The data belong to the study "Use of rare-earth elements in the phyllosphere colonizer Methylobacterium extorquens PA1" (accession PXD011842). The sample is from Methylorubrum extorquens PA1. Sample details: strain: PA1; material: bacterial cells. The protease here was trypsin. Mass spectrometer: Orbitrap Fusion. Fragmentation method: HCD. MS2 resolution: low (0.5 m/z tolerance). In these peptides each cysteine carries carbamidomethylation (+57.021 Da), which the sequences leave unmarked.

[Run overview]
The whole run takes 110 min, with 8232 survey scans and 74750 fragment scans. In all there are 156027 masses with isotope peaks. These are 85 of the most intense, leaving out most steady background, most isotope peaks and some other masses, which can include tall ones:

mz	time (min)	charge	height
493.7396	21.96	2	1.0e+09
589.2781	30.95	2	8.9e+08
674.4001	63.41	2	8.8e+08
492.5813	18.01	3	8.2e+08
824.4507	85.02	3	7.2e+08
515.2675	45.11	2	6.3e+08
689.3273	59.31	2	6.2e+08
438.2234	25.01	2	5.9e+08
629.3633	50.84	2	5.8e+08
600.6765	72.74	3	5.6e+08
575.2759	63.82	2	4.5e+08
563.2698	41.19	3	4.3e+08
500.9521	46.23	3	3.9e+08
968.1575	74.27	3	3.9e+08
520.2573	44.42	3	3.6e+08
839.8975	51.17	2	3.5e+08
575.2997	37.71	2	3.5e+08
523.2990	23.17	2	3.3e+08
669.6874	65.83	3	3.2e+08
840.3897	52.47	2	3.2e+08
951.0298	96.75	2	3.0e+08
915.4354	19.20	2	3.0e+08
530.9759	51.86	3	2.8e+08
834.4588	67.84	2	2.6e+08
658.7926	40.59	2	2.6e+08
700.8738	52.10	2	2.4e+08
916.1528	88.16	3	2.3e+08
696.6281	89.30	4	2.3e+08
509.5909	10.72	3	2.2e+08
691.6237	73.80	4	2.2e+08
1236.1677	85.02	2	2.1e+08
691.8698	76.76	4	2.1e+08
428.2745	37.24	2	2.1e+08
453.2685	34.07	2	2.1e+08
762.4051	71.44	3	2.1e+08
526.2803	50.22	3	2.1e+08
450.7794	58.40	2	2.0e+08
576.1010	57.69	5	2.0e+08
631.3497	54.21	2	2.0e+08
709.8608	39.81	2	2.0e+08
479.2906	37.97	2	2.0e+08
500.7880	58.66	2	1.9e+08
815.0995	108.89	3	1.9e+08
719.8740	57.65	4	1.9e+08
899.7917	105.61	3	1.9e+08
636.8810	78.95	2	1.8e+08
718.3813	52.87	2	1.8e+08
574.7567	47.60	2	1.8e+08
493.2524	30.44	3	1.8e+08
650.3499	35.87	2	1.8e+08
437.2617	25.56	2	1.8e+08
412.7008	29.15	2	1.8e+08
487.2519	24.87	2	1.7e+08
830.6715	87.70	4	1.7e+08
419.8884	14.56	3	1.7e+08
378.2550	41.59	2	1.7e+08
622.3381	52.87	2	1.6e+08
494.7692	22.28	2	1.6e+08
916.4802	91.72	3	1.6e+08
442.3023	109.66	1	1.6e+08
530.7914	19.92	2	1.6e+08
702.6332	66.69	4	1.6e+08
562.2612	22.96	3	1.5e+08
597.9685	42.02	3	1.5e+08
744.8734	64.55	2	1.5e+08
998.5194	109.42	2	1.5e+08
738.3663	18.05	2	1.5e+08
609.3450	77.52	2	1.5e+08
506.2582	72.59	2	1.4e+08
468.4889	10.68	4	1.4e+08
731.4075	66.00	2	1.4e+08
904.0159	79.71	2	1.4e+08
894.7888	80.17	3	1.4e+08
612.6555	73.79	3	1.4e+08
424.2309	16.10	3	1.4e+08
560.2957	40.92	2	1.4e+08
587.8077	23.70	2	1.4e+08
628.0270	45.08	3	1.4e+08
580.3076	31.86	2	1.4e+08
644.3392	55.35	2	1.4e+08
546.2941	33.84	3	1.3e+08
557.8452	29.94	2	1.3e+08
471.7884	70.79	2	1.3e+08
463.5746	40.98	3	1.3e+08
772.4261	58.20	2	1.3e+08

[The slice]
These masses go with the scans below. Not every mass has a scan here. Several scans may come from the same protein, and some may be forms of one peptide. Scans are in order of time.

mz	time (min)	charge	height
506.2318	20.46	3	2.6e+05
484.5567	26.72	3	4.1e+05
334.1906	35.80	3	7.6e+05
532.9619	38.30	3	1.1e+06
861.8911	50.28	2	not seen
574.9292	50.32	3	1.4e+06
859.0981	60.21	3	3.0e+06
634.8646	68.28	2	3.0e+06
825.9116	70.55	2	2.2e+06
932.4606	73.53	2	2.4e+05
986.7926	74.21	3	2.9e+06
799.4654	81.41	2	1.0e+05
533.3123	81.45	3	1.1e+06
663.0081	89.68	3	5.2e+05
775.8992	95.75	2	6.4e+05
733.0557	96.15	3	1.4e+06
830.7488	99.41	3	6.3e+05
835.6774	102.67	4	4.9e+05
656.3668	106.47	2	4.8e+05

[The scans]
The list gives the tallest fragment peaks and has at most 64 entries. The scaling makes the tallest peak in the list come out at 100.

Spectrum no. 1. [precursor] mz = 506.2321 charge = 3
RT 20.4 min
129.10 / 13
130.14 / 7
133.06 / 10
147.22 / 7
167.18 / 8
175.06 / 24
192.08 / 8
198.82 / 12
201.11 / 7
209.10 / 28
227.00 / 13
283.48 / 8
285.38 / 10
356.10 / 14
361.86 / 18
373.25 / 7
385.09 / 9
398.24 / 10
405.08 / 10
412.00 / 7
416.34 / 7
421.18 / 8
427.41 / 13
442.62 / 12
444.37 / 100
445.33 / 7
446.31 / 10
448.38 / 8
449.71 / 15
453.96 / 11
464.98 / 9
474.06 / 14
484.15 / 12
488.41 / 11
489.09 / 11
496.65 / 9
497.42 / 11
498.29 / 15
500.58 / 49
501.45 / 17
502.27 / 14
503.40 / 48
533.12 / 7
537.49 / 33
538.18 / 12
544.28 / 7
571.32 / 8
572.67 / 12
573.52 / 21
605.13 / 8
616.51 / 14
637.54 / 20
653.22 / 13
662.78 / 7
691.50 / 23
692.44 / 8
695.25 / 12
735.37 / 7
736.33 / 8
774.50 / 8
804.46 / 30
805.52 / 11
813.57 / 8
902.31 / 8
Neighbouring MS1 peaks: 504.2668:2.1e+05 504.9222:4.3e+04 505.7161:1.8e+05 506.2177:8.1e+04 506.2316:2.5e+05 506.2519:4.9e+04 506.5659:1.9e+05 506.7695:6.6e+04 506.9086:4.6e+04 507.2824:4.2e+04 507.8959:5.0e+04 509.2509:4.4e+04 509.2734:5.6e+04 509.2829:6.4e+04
Suggested sequence: QDEAADCRPAIDR (prob. 0.99)
Protein: Glycosyltransferase (KEC54_08020, A0AAX3WLT2, Methylorubrum extorquens)
Peak annotations: [(175.06, "y1+"), (227.00, "b2-NH3+"), (356.10, "b3-NH3+"), (373.25, "b3+"), (385.09, "y3-H2O+"), (444.37, "y7++"), (474.06, "y4+ or b8++"), (500.58, "p-H2O+++"), (537.49, "y9++"), (571.32, "y5+"), (572.67, "y10++"), (637.54, "y11++"), (662.78, "b12-H2O++"), (695.25, "y12++")]

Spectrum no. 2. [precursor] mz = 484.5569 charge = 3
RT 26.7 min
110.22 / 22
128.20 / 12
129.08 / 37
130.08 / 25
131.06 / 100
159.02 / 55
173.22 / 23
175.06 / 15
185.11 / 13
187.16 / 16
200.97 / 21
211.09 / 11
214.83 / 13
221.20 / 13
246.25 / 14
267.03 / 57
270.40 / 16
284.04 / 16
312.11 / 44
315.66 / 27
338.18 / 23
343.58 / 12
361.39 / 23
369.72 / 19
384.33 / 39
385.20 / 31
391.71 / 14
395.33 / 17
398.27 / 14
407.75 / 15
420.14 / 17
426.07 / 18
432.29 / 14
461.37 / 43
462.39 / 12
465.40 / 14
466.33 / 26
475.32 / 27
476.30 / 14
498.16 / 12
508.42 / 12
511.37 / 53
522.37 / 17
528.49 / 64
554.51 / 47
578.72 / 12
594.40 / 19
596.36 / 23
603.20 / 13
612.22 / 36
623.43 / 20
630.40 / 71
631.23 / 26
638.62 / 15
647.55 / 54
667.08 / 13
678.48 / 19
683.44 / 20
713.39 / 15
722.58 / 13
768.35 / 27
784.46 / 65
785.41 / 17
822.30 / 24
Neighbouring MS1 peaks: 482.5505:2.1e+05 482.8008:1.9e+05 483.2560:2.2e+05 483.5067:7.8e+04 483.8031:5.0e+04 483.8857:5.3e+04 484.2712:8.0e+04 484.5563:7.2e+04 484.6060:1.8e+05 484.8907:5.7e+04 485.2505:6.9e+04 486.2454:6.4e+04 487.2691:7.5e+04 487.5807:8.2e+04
Suggested sequence: SAADWHANTHWR (prob. 0.99)
Protein: Glycosyltransferase (KEC54_08020, A0AAX3WLT2, Methylorubrum extorquens)
Peak annotations: [(110.22, "Imm-H"), (131.06, "a2+"), (175.06, "y1+"), (361.39, "y2+ or b7-H2O++"), (461.37, "y7++"), (498.16, "y3+"), (554.51, "y8++"), (612.22, "y9++"), (630.40, "b11-H2O++"), (647.55, "y10++"), (713.39, "y5+"), (784.46, "y6+"), (785.41, "y6+ isotope")]

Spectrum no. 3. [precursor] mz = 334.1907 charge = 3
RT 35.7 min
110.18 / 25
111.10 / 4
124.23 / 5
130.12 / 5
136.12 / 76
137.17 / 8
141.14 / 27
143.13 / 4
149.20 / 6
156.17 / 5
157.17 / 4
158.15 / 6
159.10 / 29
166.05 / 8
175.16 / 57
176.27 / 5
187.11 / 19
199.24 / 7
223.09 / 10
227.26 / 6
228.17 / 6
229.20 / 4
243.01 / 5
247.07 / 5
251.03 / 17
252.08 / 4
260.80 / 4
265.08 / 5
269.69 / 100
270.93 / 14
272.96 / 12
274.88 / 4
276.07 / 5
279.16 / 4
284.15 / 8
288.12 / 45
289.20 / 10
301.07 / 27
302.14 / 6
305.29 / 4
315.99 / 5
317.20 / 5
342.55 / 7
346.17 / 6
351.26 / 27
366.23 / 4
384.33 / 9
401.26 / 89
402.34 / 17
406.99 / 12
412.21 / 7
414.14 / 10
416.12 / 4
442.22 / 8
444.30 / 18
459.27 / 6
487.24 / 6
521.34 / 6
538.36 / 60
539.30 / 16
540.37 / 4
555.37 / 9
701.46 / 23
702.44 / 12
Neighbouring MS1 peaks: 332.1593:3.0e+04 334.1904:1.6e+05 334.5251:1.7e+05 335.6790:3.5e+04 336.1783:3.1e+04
Suggested sequence: IGEYHLLR (prob. 0.99)
Protein: Glycosyltransferase (KEC54_08020, A0AAX3WLT2, Methylorubrum extorquens)
Peak annotations: [(110.18, "Imm-H"), (136.12, "Imm-Y"), (143.13, "a2+"), (158.15, "y1-NH3+"), (175.16, "y1+"), (223.09, "b4-H2O++"), (269.69, "y4++"), (288.12, "y2+"), (301.07, "b5++"), (351.26, "y5++"), (384.33, "y3-NH3+"), (401.26, "y3+"), (402.34, "y3+ isotope"), (414.14, "b7++"), (444.30, "y7++"), (538.36, "y4+"), (539.30, "y4+ isotope"), (701.46, "y5+"), (702.44, "y5+ isotope")]

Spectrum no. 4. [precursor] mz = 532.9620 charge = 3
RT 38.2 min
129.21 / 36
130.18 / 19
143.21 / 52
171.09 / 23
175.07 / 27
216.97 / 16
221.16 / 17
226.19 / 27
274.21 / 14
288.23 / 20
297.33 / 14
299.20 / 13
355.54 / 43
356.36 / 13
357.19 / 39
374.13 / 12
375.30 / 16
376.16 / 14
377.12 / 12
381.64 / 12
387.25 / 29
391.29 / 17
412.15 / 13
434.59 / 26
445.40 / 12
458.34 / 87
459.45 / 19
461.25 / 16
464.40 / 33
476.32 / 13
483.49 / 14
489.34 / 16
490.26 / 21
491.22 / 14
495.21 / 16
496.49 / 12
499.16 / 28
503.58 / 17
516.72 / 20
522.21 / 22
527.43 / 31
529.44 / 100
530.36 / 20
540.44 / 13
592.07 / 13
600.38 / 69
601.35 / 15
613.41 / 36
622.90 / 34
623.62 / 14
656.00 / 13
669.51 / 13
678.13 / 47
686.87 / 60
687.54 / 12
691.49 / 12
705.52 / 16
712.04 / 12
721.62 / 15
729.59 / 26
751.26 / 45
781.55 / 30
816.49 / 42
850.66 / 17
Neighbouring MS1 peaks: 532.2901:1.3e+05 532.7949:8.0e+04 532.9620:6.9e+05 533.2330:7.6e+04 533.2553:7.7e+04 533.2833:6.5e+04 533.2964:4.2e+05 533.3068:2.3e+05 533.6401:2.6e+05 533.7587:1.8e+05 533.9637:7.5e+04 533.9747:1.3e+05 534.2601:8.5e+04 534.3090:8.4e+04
Suggested sequence: GIQKGEPASEAAALVR (prob. 0.99)
Protein: a variant or close relative of Glycosyltransferase (KEC54_08020, A0AAX3WLT2, Methylorubrum extorquens)
Peak annotations: [(143.21, "a2+"), (171.09, "b2+"), (175.07, "y1+"), (274.21, "y2+"), (299.20, "b3+"), (387.25, "y3+"), (391.29, "b8++"), (458.34, "y4+"), (459.45, "y4+ isotope"), (529.44, "y5+"), (530.36, "y5+ isotope"), (600.38, "y6+"), (601.35, "y6+ isotope"), (613.41, "b6+"), (712.04, "b15++"), (729.59, "y7+"), (781.55, "b8+"), (816.49, "y8+")]

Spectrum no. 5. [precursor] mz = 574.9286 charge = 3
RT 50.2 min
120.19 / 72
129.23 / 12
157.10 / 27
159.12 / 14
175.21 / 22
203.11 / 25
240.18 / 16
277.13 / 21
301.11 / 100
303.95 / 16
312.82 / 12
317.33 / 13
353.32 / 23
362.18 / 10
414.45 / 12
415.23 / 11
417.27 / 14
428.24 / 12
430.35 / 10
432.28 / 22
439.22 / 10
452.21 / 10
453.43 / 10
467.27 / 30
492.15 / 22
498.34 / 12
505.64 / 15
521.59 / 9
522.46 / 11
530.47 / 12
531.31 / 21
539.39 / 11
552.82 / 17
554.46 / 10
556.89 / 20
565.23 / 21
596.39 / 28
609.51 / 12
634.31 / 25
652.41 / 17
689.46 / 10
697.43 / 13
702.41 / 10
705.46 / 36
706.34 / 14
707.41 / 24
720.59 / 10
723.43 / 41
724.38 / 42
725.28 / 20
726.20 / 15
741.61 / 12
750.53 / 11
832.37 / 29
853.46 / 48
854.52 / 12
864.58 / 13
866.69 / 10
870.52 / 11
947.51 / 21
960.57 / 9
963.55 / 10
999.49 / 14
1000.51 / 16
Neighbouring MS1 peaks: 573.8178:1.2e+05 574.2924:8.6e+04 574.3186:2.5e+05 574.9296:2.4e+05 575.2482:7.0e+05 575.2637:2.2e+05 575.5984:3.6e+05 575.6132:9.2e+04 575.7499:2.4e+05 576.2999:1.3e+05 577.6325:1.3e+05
Suggested sequence: AHGADLSAFEQEYER (prob. 0.99)
Protein: a variant or close relative of Glycosyltransferase (KEC54_08020, A0AAX3WLT2, Methylorubrum extorquens)
Peak annotations: [(120.19, "Imm-F"), (175.21, "y1+"), (362.18, "b8++"), (452.21, "b5+"), (467.27, "y3+"), (596.39, "y4+"), (652.41, "b7+"), (707.41, "y5-NH3+"), (723.43, "b8+"), (724.38, "y5+"), (725.28, "y5+ isotope"), (853.46, "y6+"), (854.52, "y6+ isotope"), (870.52, "b9+"), (999.49, "b10+"), (1000.51, "y7+")]

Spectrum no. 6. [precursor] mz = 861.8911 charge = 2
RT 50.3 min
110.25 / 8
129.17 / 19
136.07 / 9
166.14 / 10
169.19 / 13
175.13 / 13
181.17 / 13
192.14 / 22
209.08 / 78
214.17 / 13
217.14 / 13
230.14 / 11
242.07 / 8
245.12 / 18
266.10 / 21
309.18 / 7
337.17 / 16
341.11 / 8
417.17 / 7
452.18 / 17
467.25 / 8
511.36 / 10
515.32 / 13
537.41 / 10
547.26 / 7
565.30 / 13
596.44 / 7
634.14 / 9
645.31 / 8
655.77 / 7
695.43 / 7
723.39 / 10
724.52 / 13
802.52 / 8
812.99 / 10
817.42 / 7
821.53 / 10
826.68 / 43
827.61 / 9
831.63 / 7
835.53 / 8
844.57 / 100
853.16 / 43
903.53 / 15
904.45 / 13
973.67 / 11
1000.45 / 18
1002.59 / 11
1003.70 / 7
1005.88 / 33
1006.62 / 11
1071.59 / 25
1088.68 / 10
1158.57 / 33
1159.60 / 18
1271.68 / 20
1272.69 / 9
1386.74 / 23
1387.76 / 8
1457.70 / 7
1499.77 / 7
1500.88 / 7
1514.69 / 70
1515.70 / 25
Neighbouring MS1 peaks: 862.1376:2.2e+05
The same neutral mass as scan 5, at another charge and at about the same time. Shared peaks include that scan's b5+, b8+, y1+, y3+, y4+, y5+ and y7+.
Suggested sequence: AHGADLSAFEQEYER (prob. 0.99)
Protein: a variant or close relative of Glycosyltransferase (KEC54_08020, A0AAX3WLT2, Methylorubrum extorquens)
Peak annotations: [(110.25, "Imm-H"), (136.07, "Imm-Y"), (175.13, "y1+"), (181.17, "a2+"), (209.08, "b2+"), (266.10, "b3+"), (309.18, "a4+"), (337.17, "b4+"), (452.18, "b5+"), (467.25, "y3+"), (547.26, "b6-H2O+"), (565.30, "b6+"), (596.44, "y4+"), (695.43, "a8+"), (723.39, "b8+"), (724.52, "y5+"), (817.42, "y14-H2O++"), (826.68, "y14++"), (853.16, "p-H2O++"), (1000.45, "y7+"), (1071.59, "y8+"), (1158.57, "y9+"), (1159.60, "y9+ isotope"), (1271.68, "y10+"), (1272.69, "y10+ isotope"), (1386.74, "y11+"), (1387.76, "y11+ isotope"), (1457.70, "y12+"), (1514.69, "y13+"), (1515.70, "y13+ isotope")]

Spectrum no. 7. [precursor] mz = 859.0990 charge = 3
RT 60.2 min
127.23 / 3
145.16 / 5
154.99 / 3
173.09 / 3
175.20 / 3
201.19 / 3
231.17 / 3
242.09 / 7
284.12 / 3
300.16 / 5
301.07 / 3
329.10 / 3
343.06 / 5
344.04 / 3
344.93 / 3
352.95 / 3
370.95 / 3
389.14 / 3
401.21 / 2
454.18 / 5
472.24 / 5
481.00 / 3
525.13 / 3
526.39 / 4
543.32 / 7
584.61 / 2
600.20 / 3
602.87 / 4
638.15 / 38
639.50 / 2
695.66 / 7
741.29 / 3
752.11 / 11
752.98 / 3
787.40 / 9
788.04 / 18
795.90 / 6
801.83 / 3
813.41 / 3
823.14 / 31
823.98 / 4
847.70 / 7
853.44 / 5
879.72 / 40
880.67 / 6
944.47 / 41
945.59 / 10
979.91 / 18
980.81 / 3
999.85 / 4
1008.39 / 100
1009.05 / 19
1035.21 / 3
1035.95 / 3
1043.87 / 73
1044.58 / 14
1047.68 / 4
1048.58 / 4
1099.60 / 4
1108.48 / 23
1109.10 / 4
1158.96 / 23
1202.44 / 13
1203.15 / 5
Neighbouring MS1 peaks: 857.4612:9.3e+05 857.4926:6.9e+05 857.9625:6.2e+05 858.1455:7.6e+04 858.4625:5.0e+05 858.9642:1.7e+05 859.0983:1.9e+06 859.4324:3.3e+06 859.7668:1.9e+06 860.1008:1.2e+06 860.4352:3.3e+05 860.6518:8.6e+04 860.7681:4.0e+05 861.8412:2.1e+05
Suggested sequence: ATSTEAGAELAALDARPSATAAGSVMR (prob. 0.99)
Protein: Glycosyltransferase (KEC54_08020, A0AAX3WLT2, Methylorubrum extorquens)
Peak annotations: [(145.16, "a2+"), (154.99, "b2-H2O+"), (173.09, "b2+"), (175.20, "y1+"), (242.09, "b3-H2O+"), (343.06, "b4-H2O+"), (472.24, "b5-H2O+"), (600.20, "b7-H2O+"), (638.15, "y13++"), (752.11, "y15++"), (787.40, "y16++"), (813.41, "b17++"), (823.14, "y17++"), (879.72, "y18++"), (944.47, "y19++"), (979.91, "y20++"), (1008.39, "y21++"), (1043.87, "y22++"), (1047.68, "y11+"), (1108.48, "y23++"), (1158.96, "y24++"), (1202.44, "y25++")]

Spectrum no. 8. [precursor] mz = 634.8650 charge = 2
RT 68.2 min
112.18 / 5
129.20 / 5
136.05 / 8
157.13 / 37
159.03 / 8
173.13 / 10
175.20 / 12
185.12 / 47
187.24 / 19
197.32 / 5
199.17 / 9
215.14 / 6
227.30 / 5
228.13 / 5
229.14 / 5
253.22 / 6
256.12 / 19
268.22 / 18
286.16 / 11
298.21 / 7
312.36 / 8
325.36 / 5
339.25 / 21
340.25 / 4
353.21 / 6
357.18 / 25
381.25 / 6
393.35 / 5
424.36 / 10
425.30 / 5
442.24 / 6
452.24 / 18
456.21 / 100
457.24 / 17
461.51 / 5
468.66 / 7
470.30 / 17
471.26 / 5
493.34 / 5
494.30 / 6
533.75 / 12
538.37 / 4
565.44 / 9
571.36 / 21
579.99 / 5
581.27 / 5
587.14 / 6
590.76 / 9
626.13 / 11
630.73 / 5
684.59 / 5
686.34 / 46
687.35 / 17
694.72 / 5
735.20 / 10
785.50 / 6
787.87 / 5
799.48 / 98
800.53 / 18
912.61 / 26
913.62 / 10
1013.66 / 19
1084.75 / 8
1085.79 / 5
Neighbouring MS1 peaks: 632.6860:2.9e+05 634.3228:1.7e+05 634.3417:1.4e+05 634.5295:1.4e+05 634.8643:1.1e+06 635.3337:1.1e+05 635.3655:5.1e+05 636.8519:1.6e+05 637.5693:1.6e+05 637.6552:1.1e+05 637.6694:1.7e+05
Suggested sequence: ALATLIDDPALR (prob. 0.99)
Protein: Glycosyltransferase (KEC54_08020, A0AAX3WLT2, Methylorubrum extorquens)
Peak annotations: [(157.13, "a2+"), (175.20, "y1+"), (185.12, "b2+"), (228.13, "a3+"), (256.12, "b3+"), (339.25, "b4-H2O+"), (357.18, "b4+"), (442.24, "a5+"), (452.24, "b5-H2O+"), (456.21, "y4+"), (457.24, "y4+ isotope"), (470.30, "b5+"), (471.26, "b5+ isotope"), (533.75, "y10-H2O++"), (565.44, "b6-H2O+"), (571.36, "y5+"), (626.13, "p-H2O++"), (686.34, "y6+"), (687.35, "y6+ isotope"), (785.50, "a8+"), (799.48, "y7+"), (800.53, "y7+ isotope"), (912.61, "y8+"), (913.62, "y8+ isotope"), (1013.66, "y9+"), (1084.75, "y10+"), (1085.79, "y10+ isotope")]

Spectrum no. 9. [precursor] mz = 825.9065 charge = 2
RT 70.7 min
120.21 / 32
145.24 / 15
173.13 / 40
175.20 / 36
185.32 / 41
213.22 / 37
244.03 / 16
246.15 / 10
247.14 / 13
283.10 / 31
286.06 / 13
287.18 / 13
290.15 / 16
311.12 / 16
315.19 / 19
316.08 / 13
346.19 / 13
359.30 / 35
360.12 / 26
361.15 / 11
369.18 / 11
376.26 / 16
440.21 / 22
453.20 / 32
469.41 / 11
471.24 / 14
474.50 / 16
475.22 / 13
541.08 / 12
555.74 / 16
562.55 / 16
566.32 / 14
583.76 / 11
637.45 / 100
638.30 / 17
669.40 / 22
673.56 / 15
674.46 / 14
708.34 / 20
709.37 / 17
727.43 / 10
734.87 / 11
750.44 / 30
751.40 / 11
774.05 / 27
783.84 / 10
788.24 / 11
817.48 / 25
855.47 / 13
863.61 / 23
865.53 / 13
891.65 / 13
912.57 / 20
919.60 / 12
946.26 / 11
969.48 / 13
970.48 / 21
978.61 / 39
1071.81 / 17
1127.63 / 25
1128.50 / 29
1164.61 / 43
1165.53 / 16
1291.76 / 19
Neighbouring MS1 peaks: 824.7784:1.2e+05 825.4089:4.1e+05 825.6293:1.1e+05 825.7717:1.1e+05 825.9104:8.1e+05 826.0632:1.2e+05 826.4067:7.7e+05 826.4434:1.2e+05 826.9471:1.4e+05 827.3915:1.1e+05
Suggested sequence: TAADQGEDLIALYDR (prob. 0.99)
Protein: Glycosyltransferase (KEC54_08020, A0AAX3WLT2, Methylorubrum extorquens)
Peak annotations: [(145.24, "a2+"), (173.13, "b2+"), (175.20, "y1+"), (290.15, "y2+"), (359.30, "b4+"), (453.20, "y3+"), (566.32, "y4+"), (637.45, "y5+"), (638.30, "y5+ isotope"), (750.44, "y6+"), (751.40, "y6+ isotope"), (788.24, "b8+"), (863.61, "y7+"), (978.61, "y8+"), (1164.61, "y10+"), (1165.53, "y10+ isotope")]

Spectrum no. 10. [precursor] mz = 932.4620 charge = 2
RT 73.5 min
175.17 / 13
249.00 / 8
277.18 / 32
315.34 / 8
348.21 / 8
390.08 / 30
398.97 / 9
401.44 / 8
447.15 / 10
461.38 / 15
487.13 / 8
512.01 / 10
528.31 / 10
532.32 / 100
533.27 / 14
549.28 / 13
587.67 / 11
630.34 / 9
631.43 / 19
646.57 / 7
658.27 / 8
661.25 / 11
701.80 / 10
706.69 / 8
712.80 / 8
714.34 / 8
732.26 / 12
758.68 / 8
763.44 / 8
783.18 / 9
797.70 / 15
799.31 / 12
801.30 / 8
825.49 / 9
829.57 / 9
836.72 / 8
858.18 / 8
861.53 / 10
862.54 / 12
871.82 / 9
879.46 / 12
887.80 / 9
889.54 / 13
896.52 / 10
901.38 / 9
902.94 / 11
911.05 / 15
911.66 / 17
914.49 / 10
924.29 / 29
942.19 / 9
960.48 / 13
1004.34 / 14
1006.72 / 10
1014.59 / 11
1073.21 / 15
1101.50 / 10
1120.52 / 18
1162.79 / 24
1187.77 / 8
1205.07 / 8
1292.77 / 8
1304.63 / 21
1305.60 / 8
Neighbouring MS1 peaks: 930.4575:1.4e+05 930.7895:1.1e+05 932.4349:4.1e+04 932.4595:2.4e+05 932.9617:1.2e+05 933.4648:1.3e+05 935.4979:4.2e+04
Suggested sequence: FELAVAASDVEAEPPYR (prob. 0.99)
Protein: Glycosyltransferase (KEC54_08020, A0AAX3WLT2, Methylorubrum extorquens)
Peak annotations: [(175.17, "y1+"), (249.00, "a2+"), (277.18, "b2+"), (390.08, "b3+"), (461.38, "b4+"), (532.32, "y4+"), (533.27, "y4+ isotope"), (631.43, "b6+"), (661.25, "y5+"), (714.34, "y6-H2O+"), (732.26, "y6+"), (861.53, "y7+"), (960.48, "y8+"), (1162.79, "y10+"), (1304.63, "y12+"), (1305.60, "y12+ isotope")]

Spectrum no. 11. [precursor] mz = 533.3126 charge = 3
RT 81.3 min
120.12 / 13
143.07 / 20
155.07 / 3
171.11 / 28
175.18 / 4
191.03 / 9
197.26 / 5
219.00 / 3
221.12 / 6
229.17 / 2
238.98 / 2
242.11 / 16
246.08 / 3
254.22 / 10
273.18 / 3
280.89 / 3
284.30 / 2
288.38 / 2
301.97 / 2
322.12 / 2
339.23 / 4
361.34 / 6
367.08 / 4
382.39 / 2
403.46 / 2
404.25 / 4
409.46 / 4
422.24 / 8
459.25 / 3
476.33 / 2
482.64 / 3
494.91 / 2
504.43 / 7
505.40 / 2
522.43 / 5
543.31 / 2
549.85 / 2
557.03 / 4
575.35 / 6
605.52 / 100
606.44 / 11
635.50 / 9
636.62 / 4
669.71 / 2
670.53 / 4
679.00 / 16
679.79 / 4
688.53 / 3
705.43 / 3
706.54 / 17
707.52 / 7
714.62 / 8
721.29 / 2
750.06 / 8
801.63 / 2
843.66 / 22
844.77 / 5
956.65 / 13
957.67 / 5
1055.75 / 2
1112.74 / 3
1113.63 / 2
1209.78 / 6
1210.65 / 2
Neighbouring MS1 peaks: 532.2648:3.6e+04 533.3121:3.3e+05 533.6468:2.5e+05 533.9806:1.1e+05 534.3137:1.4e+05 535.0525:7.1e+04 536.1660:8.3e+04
Suggested sequence: VAAFPGVLHAILYAR (prob. 0.99)
Protein: Glycosyltransferase (KEC54_08020, A0AAX3WLT2, Methylorubrum extorquens)
Peak annotations: [(120.12, "Imm-F"), (143.07, "a2+"), (171.11, "b2+"), (175.18, "y1+"), (229.17, "y2-NH3+"), (242.11, "b3+"), (361.34, "a4+"), (422.24, "y7++"), (504.43, "y4-H2O+"), (522.43, "y4+"), (543.31, "b6+"), (557.03, "y10++"), (605.52, "y11++"), (635.50, "y5+"), (636.62, "y5+ isotope"), (679.00, "y12++"), (688.53, "y6-H2O+"), (706.54, "y6+"), (707.52, "y6+ isotope"), (714.62, "y13++"), (750.06, "y14++"), (843.66, "y7+"), (844.77, "y7+ isotope"), (956.65, "y8+"), (957.67, "y8+ isotope"), (1055.75, "y9+"), (1112.74, "y10+"), (1113.63, "y10+ isotope"), (1209.78, "y11+"), (1210.65, "y11+ isotope")]

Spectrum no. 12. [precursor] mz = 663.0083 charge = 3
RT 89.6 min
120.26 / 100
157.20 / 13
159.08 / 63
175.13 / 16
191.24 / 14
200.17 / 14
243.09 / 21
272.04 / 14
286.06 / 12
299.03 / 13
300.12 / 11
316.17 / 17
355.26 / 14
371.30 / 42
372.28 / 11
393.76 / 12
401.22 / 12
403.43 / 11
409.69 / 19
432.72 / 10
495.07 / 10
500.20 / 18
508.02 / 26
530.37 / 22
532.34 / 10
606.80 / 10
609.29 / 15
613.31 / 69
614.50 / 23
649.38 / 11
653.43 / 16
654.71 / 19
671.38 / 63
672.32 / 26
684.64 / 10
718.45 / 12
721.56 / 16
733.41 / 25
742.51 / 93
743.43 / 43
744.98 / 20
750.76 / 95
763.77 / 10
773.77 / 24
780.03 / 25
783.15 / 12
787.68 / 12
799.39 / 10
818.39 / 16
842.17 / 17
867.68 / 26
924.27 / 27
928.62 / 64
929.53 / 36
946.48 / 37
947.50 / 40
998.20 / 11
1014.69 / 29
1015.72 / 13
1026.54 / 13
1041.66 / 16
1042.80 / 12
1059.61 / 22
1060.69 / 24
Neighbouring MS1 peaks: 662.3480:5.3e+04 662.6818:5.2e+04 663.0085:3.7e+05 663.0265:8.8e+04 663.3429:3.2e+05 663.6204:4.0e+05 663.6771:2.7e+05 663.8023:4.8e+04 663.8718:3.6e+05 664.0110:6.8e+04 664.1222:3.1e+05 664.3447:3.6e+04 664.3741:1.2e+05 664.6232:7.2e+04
Suggested sequence: HFIDTGFQLWELEPVR (prob. 0.99)
Protein: Glycosyltransferase (KEC54_08020, A0AAX3WLT2, Methylorubrum extorquens)
Peak annotations: [(120.26, "Imm-F"), (157.20, "y1-H2O+"), (159.08, "Imm-W"), (175.13, "y1+"), (371.30, "y3+"), (372.28, "y3+ isotope"), (500.20, "y4+"), (530.37, "b9++"), (613.31, "y5+"), (614.50, "y5+ isotope"), (671.38, "b6+"), (672.32, "b6+ isotope"), (742.51, "y6+"), (743.43, "y6+ isotope"), (818.39, "b7+"), (928.62, "y7+"), (929.53, "y7+ isotope"), (946.48, "b8+"), (1041.66, "y8+"), (1042.80, "y8+ isotope"), (1059.61, "b9+")]

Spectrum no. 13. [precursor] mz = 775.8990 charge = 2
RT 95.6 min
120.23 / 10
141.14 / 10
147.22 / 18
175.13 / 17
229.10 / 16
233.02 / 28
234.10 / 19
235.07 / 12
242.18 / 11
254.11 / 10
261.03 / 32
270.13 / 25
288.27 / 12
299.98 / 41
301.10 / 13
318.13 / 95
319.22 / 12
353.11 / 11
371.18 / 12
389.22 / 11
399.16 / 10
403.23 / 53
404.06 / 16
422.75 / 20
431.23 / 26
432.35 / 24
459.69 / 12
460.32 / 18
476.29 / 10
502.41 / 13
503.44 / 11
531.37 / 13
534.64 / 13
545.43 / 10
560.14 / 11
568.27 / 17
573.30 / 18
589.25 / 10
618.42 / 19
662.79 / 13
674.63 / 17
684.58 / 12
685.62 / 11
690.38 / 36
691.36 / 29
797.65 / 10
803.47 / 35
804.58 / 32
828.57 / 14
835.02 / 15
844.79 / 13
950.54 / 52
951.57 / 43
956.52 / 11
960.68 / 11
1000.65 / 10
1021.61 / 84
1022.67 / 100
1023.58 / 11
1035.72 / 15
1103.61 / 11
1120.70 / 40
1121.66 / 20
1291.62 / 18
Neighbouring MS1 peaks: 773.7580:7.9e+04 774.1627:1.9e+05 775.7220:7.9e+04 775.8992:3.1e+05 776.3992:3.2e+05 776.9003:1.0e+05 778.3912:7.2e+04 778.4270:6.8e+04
Suggested sequence: MEGLVAFLTEGVER (prob. 0.99)
Protein: Glycosyltransferase (KEC54_08020, A0AAX3WLT2, Methylorubrum extorquens)
Peak annotations: [(120.23, "Imm-F"), (175.13, "y1+"), (261.03, "b2+"), (318.13, "b3+"), (403.23, "y3+"), (404.06, "y3+ isotope"), (431.23, "b4+"), (460.32, "y4+"), (573.30, "a6+"), (589.25, "y5+"), (690.38, "y6+"), (803.47, "y7+"), (950.54, "y8+"), (1021.61, "y9+"), (1103.61, "y10-NH3+"), (1120.70, "y10+"), (1121.66, "y10+ isotope")]

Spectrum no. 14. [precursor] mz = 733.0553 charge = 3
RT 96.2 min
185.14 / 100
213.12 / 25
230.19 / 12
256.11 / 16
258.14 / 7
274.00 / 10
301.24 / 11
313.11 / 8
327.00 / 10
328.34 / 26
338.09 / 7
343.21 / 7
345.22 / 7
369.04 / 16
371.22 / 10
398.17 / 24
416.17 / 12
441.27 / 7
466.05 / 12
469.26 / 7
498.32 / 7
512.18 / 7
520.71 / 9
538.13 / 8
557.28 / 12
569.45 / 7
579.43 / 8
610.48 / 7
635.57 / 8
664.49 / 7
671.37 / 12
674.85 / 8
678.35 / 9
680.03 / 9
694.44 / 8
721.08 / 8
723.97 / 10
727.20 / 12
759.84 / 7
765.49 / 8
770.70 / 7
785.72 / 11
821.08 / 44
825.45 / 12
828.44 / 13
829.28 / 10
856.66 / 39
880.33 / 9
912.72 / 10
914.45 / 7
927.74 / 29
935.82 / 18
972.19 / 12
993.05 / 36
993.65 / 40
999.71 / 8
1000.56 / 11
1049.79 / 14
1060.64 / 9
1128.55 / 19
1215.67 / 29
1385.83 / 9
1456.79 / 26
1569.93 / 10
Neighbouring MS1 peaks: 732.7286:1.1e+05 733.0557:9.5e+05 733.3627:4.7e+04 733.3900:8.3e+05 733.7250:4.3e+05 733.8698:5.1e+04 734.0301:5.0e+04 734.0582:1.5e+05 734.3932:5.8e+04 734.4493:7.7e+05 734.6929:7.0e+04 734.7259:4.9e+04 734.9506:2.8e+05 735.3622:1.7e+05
Suggested sequence: VLDSAAAIAAVSESFADIYRK (prob. 0.99)
Protein: Glycosyltransferase (KEC54_08020, A0AAX3WLT2, Methylorubrum extorquens)
Peak annotations: [(185.14, "a2+"), (213.12, "b2+"), (328.34, "b3+"), (466.05, "y3+"), (469.26, "b5-NH3+"), (557.28, "b6+"), (579.43, "y4+"), (610.48, "b7-H2O+"), (694.44, "y5+"), (727.20, "p-H2O+++"), (765.49, "y6+"), (785.72, "y14++"), (821.08, "y15++"), (856.66, "y16++"), (912.72, "y7+"), (935.82, "y18++"), (993.05, "y19++"), (999.71, "y8+"), (1049.79, "y20++"), (1128.55, "y9+"), (1215.67, "y10+"), (1385.83, "y12+"), (1456.79, "y13+"), (1569.93, "y14+")]

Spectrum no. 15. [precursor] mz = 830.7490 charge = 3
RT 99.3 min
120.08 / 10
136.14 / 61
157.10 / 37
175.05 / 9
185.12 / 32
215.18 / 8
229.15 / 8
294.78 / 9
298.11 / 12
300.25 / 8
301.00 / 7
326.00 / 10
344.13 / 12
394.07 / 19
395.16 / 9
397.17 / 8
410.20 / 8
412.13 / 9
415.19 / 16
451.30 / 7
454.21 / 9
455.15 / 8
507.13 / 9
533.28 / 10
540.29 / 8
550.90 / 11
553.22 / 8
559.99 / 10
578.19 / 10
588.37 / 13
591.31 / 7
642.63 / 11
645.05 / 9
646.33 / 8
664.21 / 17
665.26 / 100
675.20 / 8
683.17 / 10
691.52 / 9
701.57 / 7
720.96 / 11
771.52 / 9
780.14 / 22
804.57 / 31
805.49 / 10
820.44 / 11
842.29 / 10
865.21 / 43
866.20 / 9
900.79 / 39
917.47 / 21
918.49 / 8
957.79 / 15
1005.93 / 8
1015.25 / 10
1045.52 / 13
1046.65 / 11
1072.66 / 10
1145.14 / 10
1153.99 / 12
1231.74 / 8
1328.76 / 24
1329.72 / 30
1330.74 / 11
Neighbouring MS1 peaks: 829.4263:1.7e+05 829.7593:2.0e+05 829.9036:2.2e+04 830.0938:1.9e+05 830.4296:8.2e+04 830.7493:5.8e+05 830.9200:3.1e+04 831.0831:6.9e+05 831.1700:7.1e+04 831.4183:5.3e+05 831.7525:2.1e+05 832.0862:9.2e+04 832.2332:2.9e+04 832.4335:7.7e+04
Suggested sequence: ALYDDLAGLTEPWQLSEHYLR (prob. 0.99)
Protein: Glycosyltransferase (KEC54_08020, A0AAX3WLT2, Methylorubrum extorquens)
Peak annotations: [(136.14, "Imm-Y"), (157.10, "a2+ or y1-H2O+"), (175.05, "y1+"), (185.12, "b2+"), (294.78, "y4++"), (410.20, "b8++"), (451.30, "y3+"), (578.19, "b5+"), (588.37, "y4+"), (665.26, "y10++"), (780.14, "y12++"), (804.57, "y6+"), (805.49, "y6+ isotope"), (865.21, "y14++"), (900.79, "y15++"), (917.47, "y7+"), (918.49, "y7+ isotope"), (1045.52, "y8+"), (1153.99, "y19++"), (1231.74, "y9+"), (1328.76, "y10+")]

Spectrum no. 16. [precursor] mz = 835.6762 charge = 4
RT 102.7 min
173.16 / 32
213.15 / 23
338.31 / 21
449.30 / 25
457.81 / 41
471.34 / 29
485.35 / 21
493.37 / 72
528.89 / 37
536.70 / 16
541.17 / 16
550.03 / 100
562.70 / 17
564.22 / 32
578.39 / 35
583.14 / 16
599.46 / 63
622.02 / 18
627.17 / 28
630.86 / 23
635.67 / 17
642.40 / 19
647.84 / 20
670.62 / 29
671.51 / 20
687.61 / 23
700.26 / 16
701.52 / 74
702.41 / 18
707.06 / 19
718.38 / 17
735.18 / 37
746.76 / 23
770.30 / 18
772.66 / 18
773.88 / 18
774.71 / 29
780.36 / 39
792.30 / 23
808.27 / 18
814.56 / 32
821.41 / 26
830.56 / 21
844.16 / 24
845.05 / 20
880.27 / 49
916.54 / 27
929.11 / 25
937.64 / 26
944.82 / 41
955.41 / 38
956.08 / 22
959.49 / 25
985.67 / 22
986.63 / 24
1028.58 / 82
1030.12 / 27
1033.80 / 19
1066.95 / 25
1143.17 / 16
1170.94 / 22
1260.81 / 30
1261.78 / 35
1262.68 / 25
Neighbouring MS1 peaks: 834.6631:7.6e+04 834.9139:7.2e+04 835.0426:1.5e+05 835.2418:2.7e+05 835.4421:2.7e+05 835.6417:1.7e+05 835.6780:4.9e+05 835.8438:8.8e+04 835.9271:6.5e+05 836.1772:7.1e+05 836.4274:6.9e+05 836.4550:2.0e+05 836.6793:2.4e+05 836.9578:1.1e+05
Suggested sequence: AEGRFPNAAALVAALEAEGGALPSDFIPEHYR (prob. 0.99)
Protein: Glycosyltransferase (KEC54_08020, A0AAX3WLT2, Methylorubrum extorquens)
Peak annotations: [(173.16, "a2+"), (338.31, "y2+"), (457.81, "b9++"), (493.37, "b10++"), (550.03, "b11++"), (599.46, "b12++"), (670.62, "b14++"), (687.61, "y11++"), (701.52, "y5+"), (702.41, "y5+ isotope"), (772.66, "b7+"), (814.56, "y6+"), (880.27, "y16++"), (944.82, "y17++"), (985.67, "b10+"), (1028.58, "y29+++"), (1260.81, "y10+")]

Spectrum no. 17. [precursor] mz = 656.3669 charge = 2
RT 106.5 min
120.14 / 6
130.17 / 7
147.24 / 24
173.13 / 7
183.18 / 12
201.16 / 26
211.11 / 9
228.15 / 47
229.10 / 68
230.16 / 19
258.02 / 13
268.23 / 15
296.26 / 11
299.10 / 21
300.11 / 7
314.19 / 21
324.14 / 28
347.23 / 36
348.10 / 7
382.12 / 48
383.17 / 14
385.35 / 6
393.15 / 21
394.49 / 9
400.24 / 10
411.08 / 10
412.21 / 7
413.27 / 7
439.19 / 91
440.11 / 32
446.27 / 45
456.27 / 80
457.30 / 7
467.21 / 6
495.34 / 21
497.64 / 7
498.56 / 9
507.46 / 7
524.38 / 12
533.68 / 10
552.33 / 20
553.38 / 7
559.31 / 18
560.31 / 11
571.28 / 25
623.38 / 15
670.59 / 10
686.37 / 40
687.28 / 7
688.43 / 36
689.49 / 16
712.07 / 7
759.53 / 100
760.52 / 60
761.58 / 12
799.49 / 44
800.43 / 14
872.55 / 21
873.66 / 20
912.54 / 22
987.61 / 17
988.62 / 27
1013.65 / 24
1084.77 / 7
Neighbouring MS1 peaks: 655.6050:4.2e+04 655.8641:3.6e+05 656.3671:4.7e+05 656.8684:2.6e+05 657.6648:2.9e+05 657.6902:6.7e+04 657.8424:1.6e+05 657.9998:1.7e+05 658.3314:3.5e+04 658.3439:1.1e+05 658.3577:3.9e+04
Compared with scan 8, this peptide measures about 43.00 Da heavier. Shared peaks include scan 8's y4+, y5+, y6+, y7+, y8+, y9+ and y10+. Shifted by that mass: scan 8's b2+ to 228.15, b3+ to 299.10, b4+ to 400.24.
Suggested sequence: [+43.0058]-ALATLIDDPALR (prob. 0.80)
Protein: Glycosyltransferase (KEC54_08020, A0AAX3WLT2, Methylorubrum extorquens), if the peptide is right
Peak annotations: [(228.15, "b2+"), (299.10, "b3+"), (400.24, "b4+"), (456.27, "y4+"), (457.30, "y4+ isotope"), (495.34, "b5-H2O+"), (507.46, "y9++"), (571.28, "y5+"), (686.37, "y6+"), (687.28, "y6+ isotope"), (799.49, "y7+"), (800.43, "y7+ isotope"), (912.54, "y8+"), (1013.65, "y9+"), (1084.77, "y10+")]

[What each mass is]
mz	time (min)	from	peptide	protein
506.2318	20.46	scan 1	QDEAADCRPAIDR	Glycosyltransferase (A0AAX3WLT2)
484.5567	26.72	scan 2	SAADWHANTHWR	Glycosyltransferase (A0AAX3WLT2)
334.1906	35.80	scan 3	IGEYHLLR	Glycosyltransferase (A0AAX3WLT2)
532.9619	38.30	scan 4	GIQKGEPASEAAALVR	a variant or close relative of Glycosyltransferase (A0AAX3WLT2)
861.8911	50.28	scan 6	AHGADLSAFEQEYER	a variant or close relative of Glycosyltransferase (A0AAX3WLT2)
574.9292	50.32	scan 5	AHGADLSAFEQEYER	a variant or close relative of Glycosyltransferase (A0AAX3WLT2)
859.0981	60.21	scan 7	ATSTEAGAELAALDARPSATAAGSVMR	Glycosyltransferase (A0AAX3WLT2)
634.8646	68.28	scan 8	ALATLIDDPALR	Glycosyltransferase (A0AAX3WLT2)
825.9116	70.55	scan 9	TAADQGEDLIALYDR	Glycosyltransferase (A0AAX3WLT2)
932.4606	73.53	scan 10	FELAVAASDVEAEPPYR	Glycosyltransferase (A0AAX3WLT2)
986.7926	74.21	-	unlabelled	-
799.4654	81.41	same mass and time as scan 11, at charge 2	VAAFPGVLHAILYAR	Glycosyltransferase (A0AAX3WLT2)
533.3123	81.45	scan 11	VAAFPGVLHAILYAR	Glycosyltransferase (A0AAX3WLT2)
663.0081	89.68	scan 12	HFIDTGFQLWELEPVR	Glycosyltransferase (A0AAX3WLT2)
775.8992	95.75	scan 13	MEGLVAFLTEGVER	Glycosyltransferase (A0AAX3WLT2)
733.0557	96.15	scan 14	VLDSAAAIAAVSESFADIYRK	Glycosyltransferase (A0AAX3WLT2)
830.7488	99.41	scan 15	ALYDDLAGLTEPWQLSEHYLR	Glycosyltransferase (A0AAX3WLT2)
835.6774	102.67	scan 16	AEGRFPNAAALVAALEAEGGALPSDFIPEHYR	Glycosyltransferase (A0AAX3WLT2)
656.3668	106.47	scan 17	[+43.0058]-ALATLIDDPALR (uncertain)	Glycosyltransferase (A0AAX3WLT2), if the peptide is right

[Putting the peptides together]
- Scans 1, 2, 3, 4, 5, 6, 7, 8, 9, 10, 11, 12, 13, 14, 15 and 16: 15 peptides of Glycosyltransferase (KEC54_08020, A0AAX3WLT2, Methylorubrum extorquens) or of its close relatives. Scan 17 may belong here too.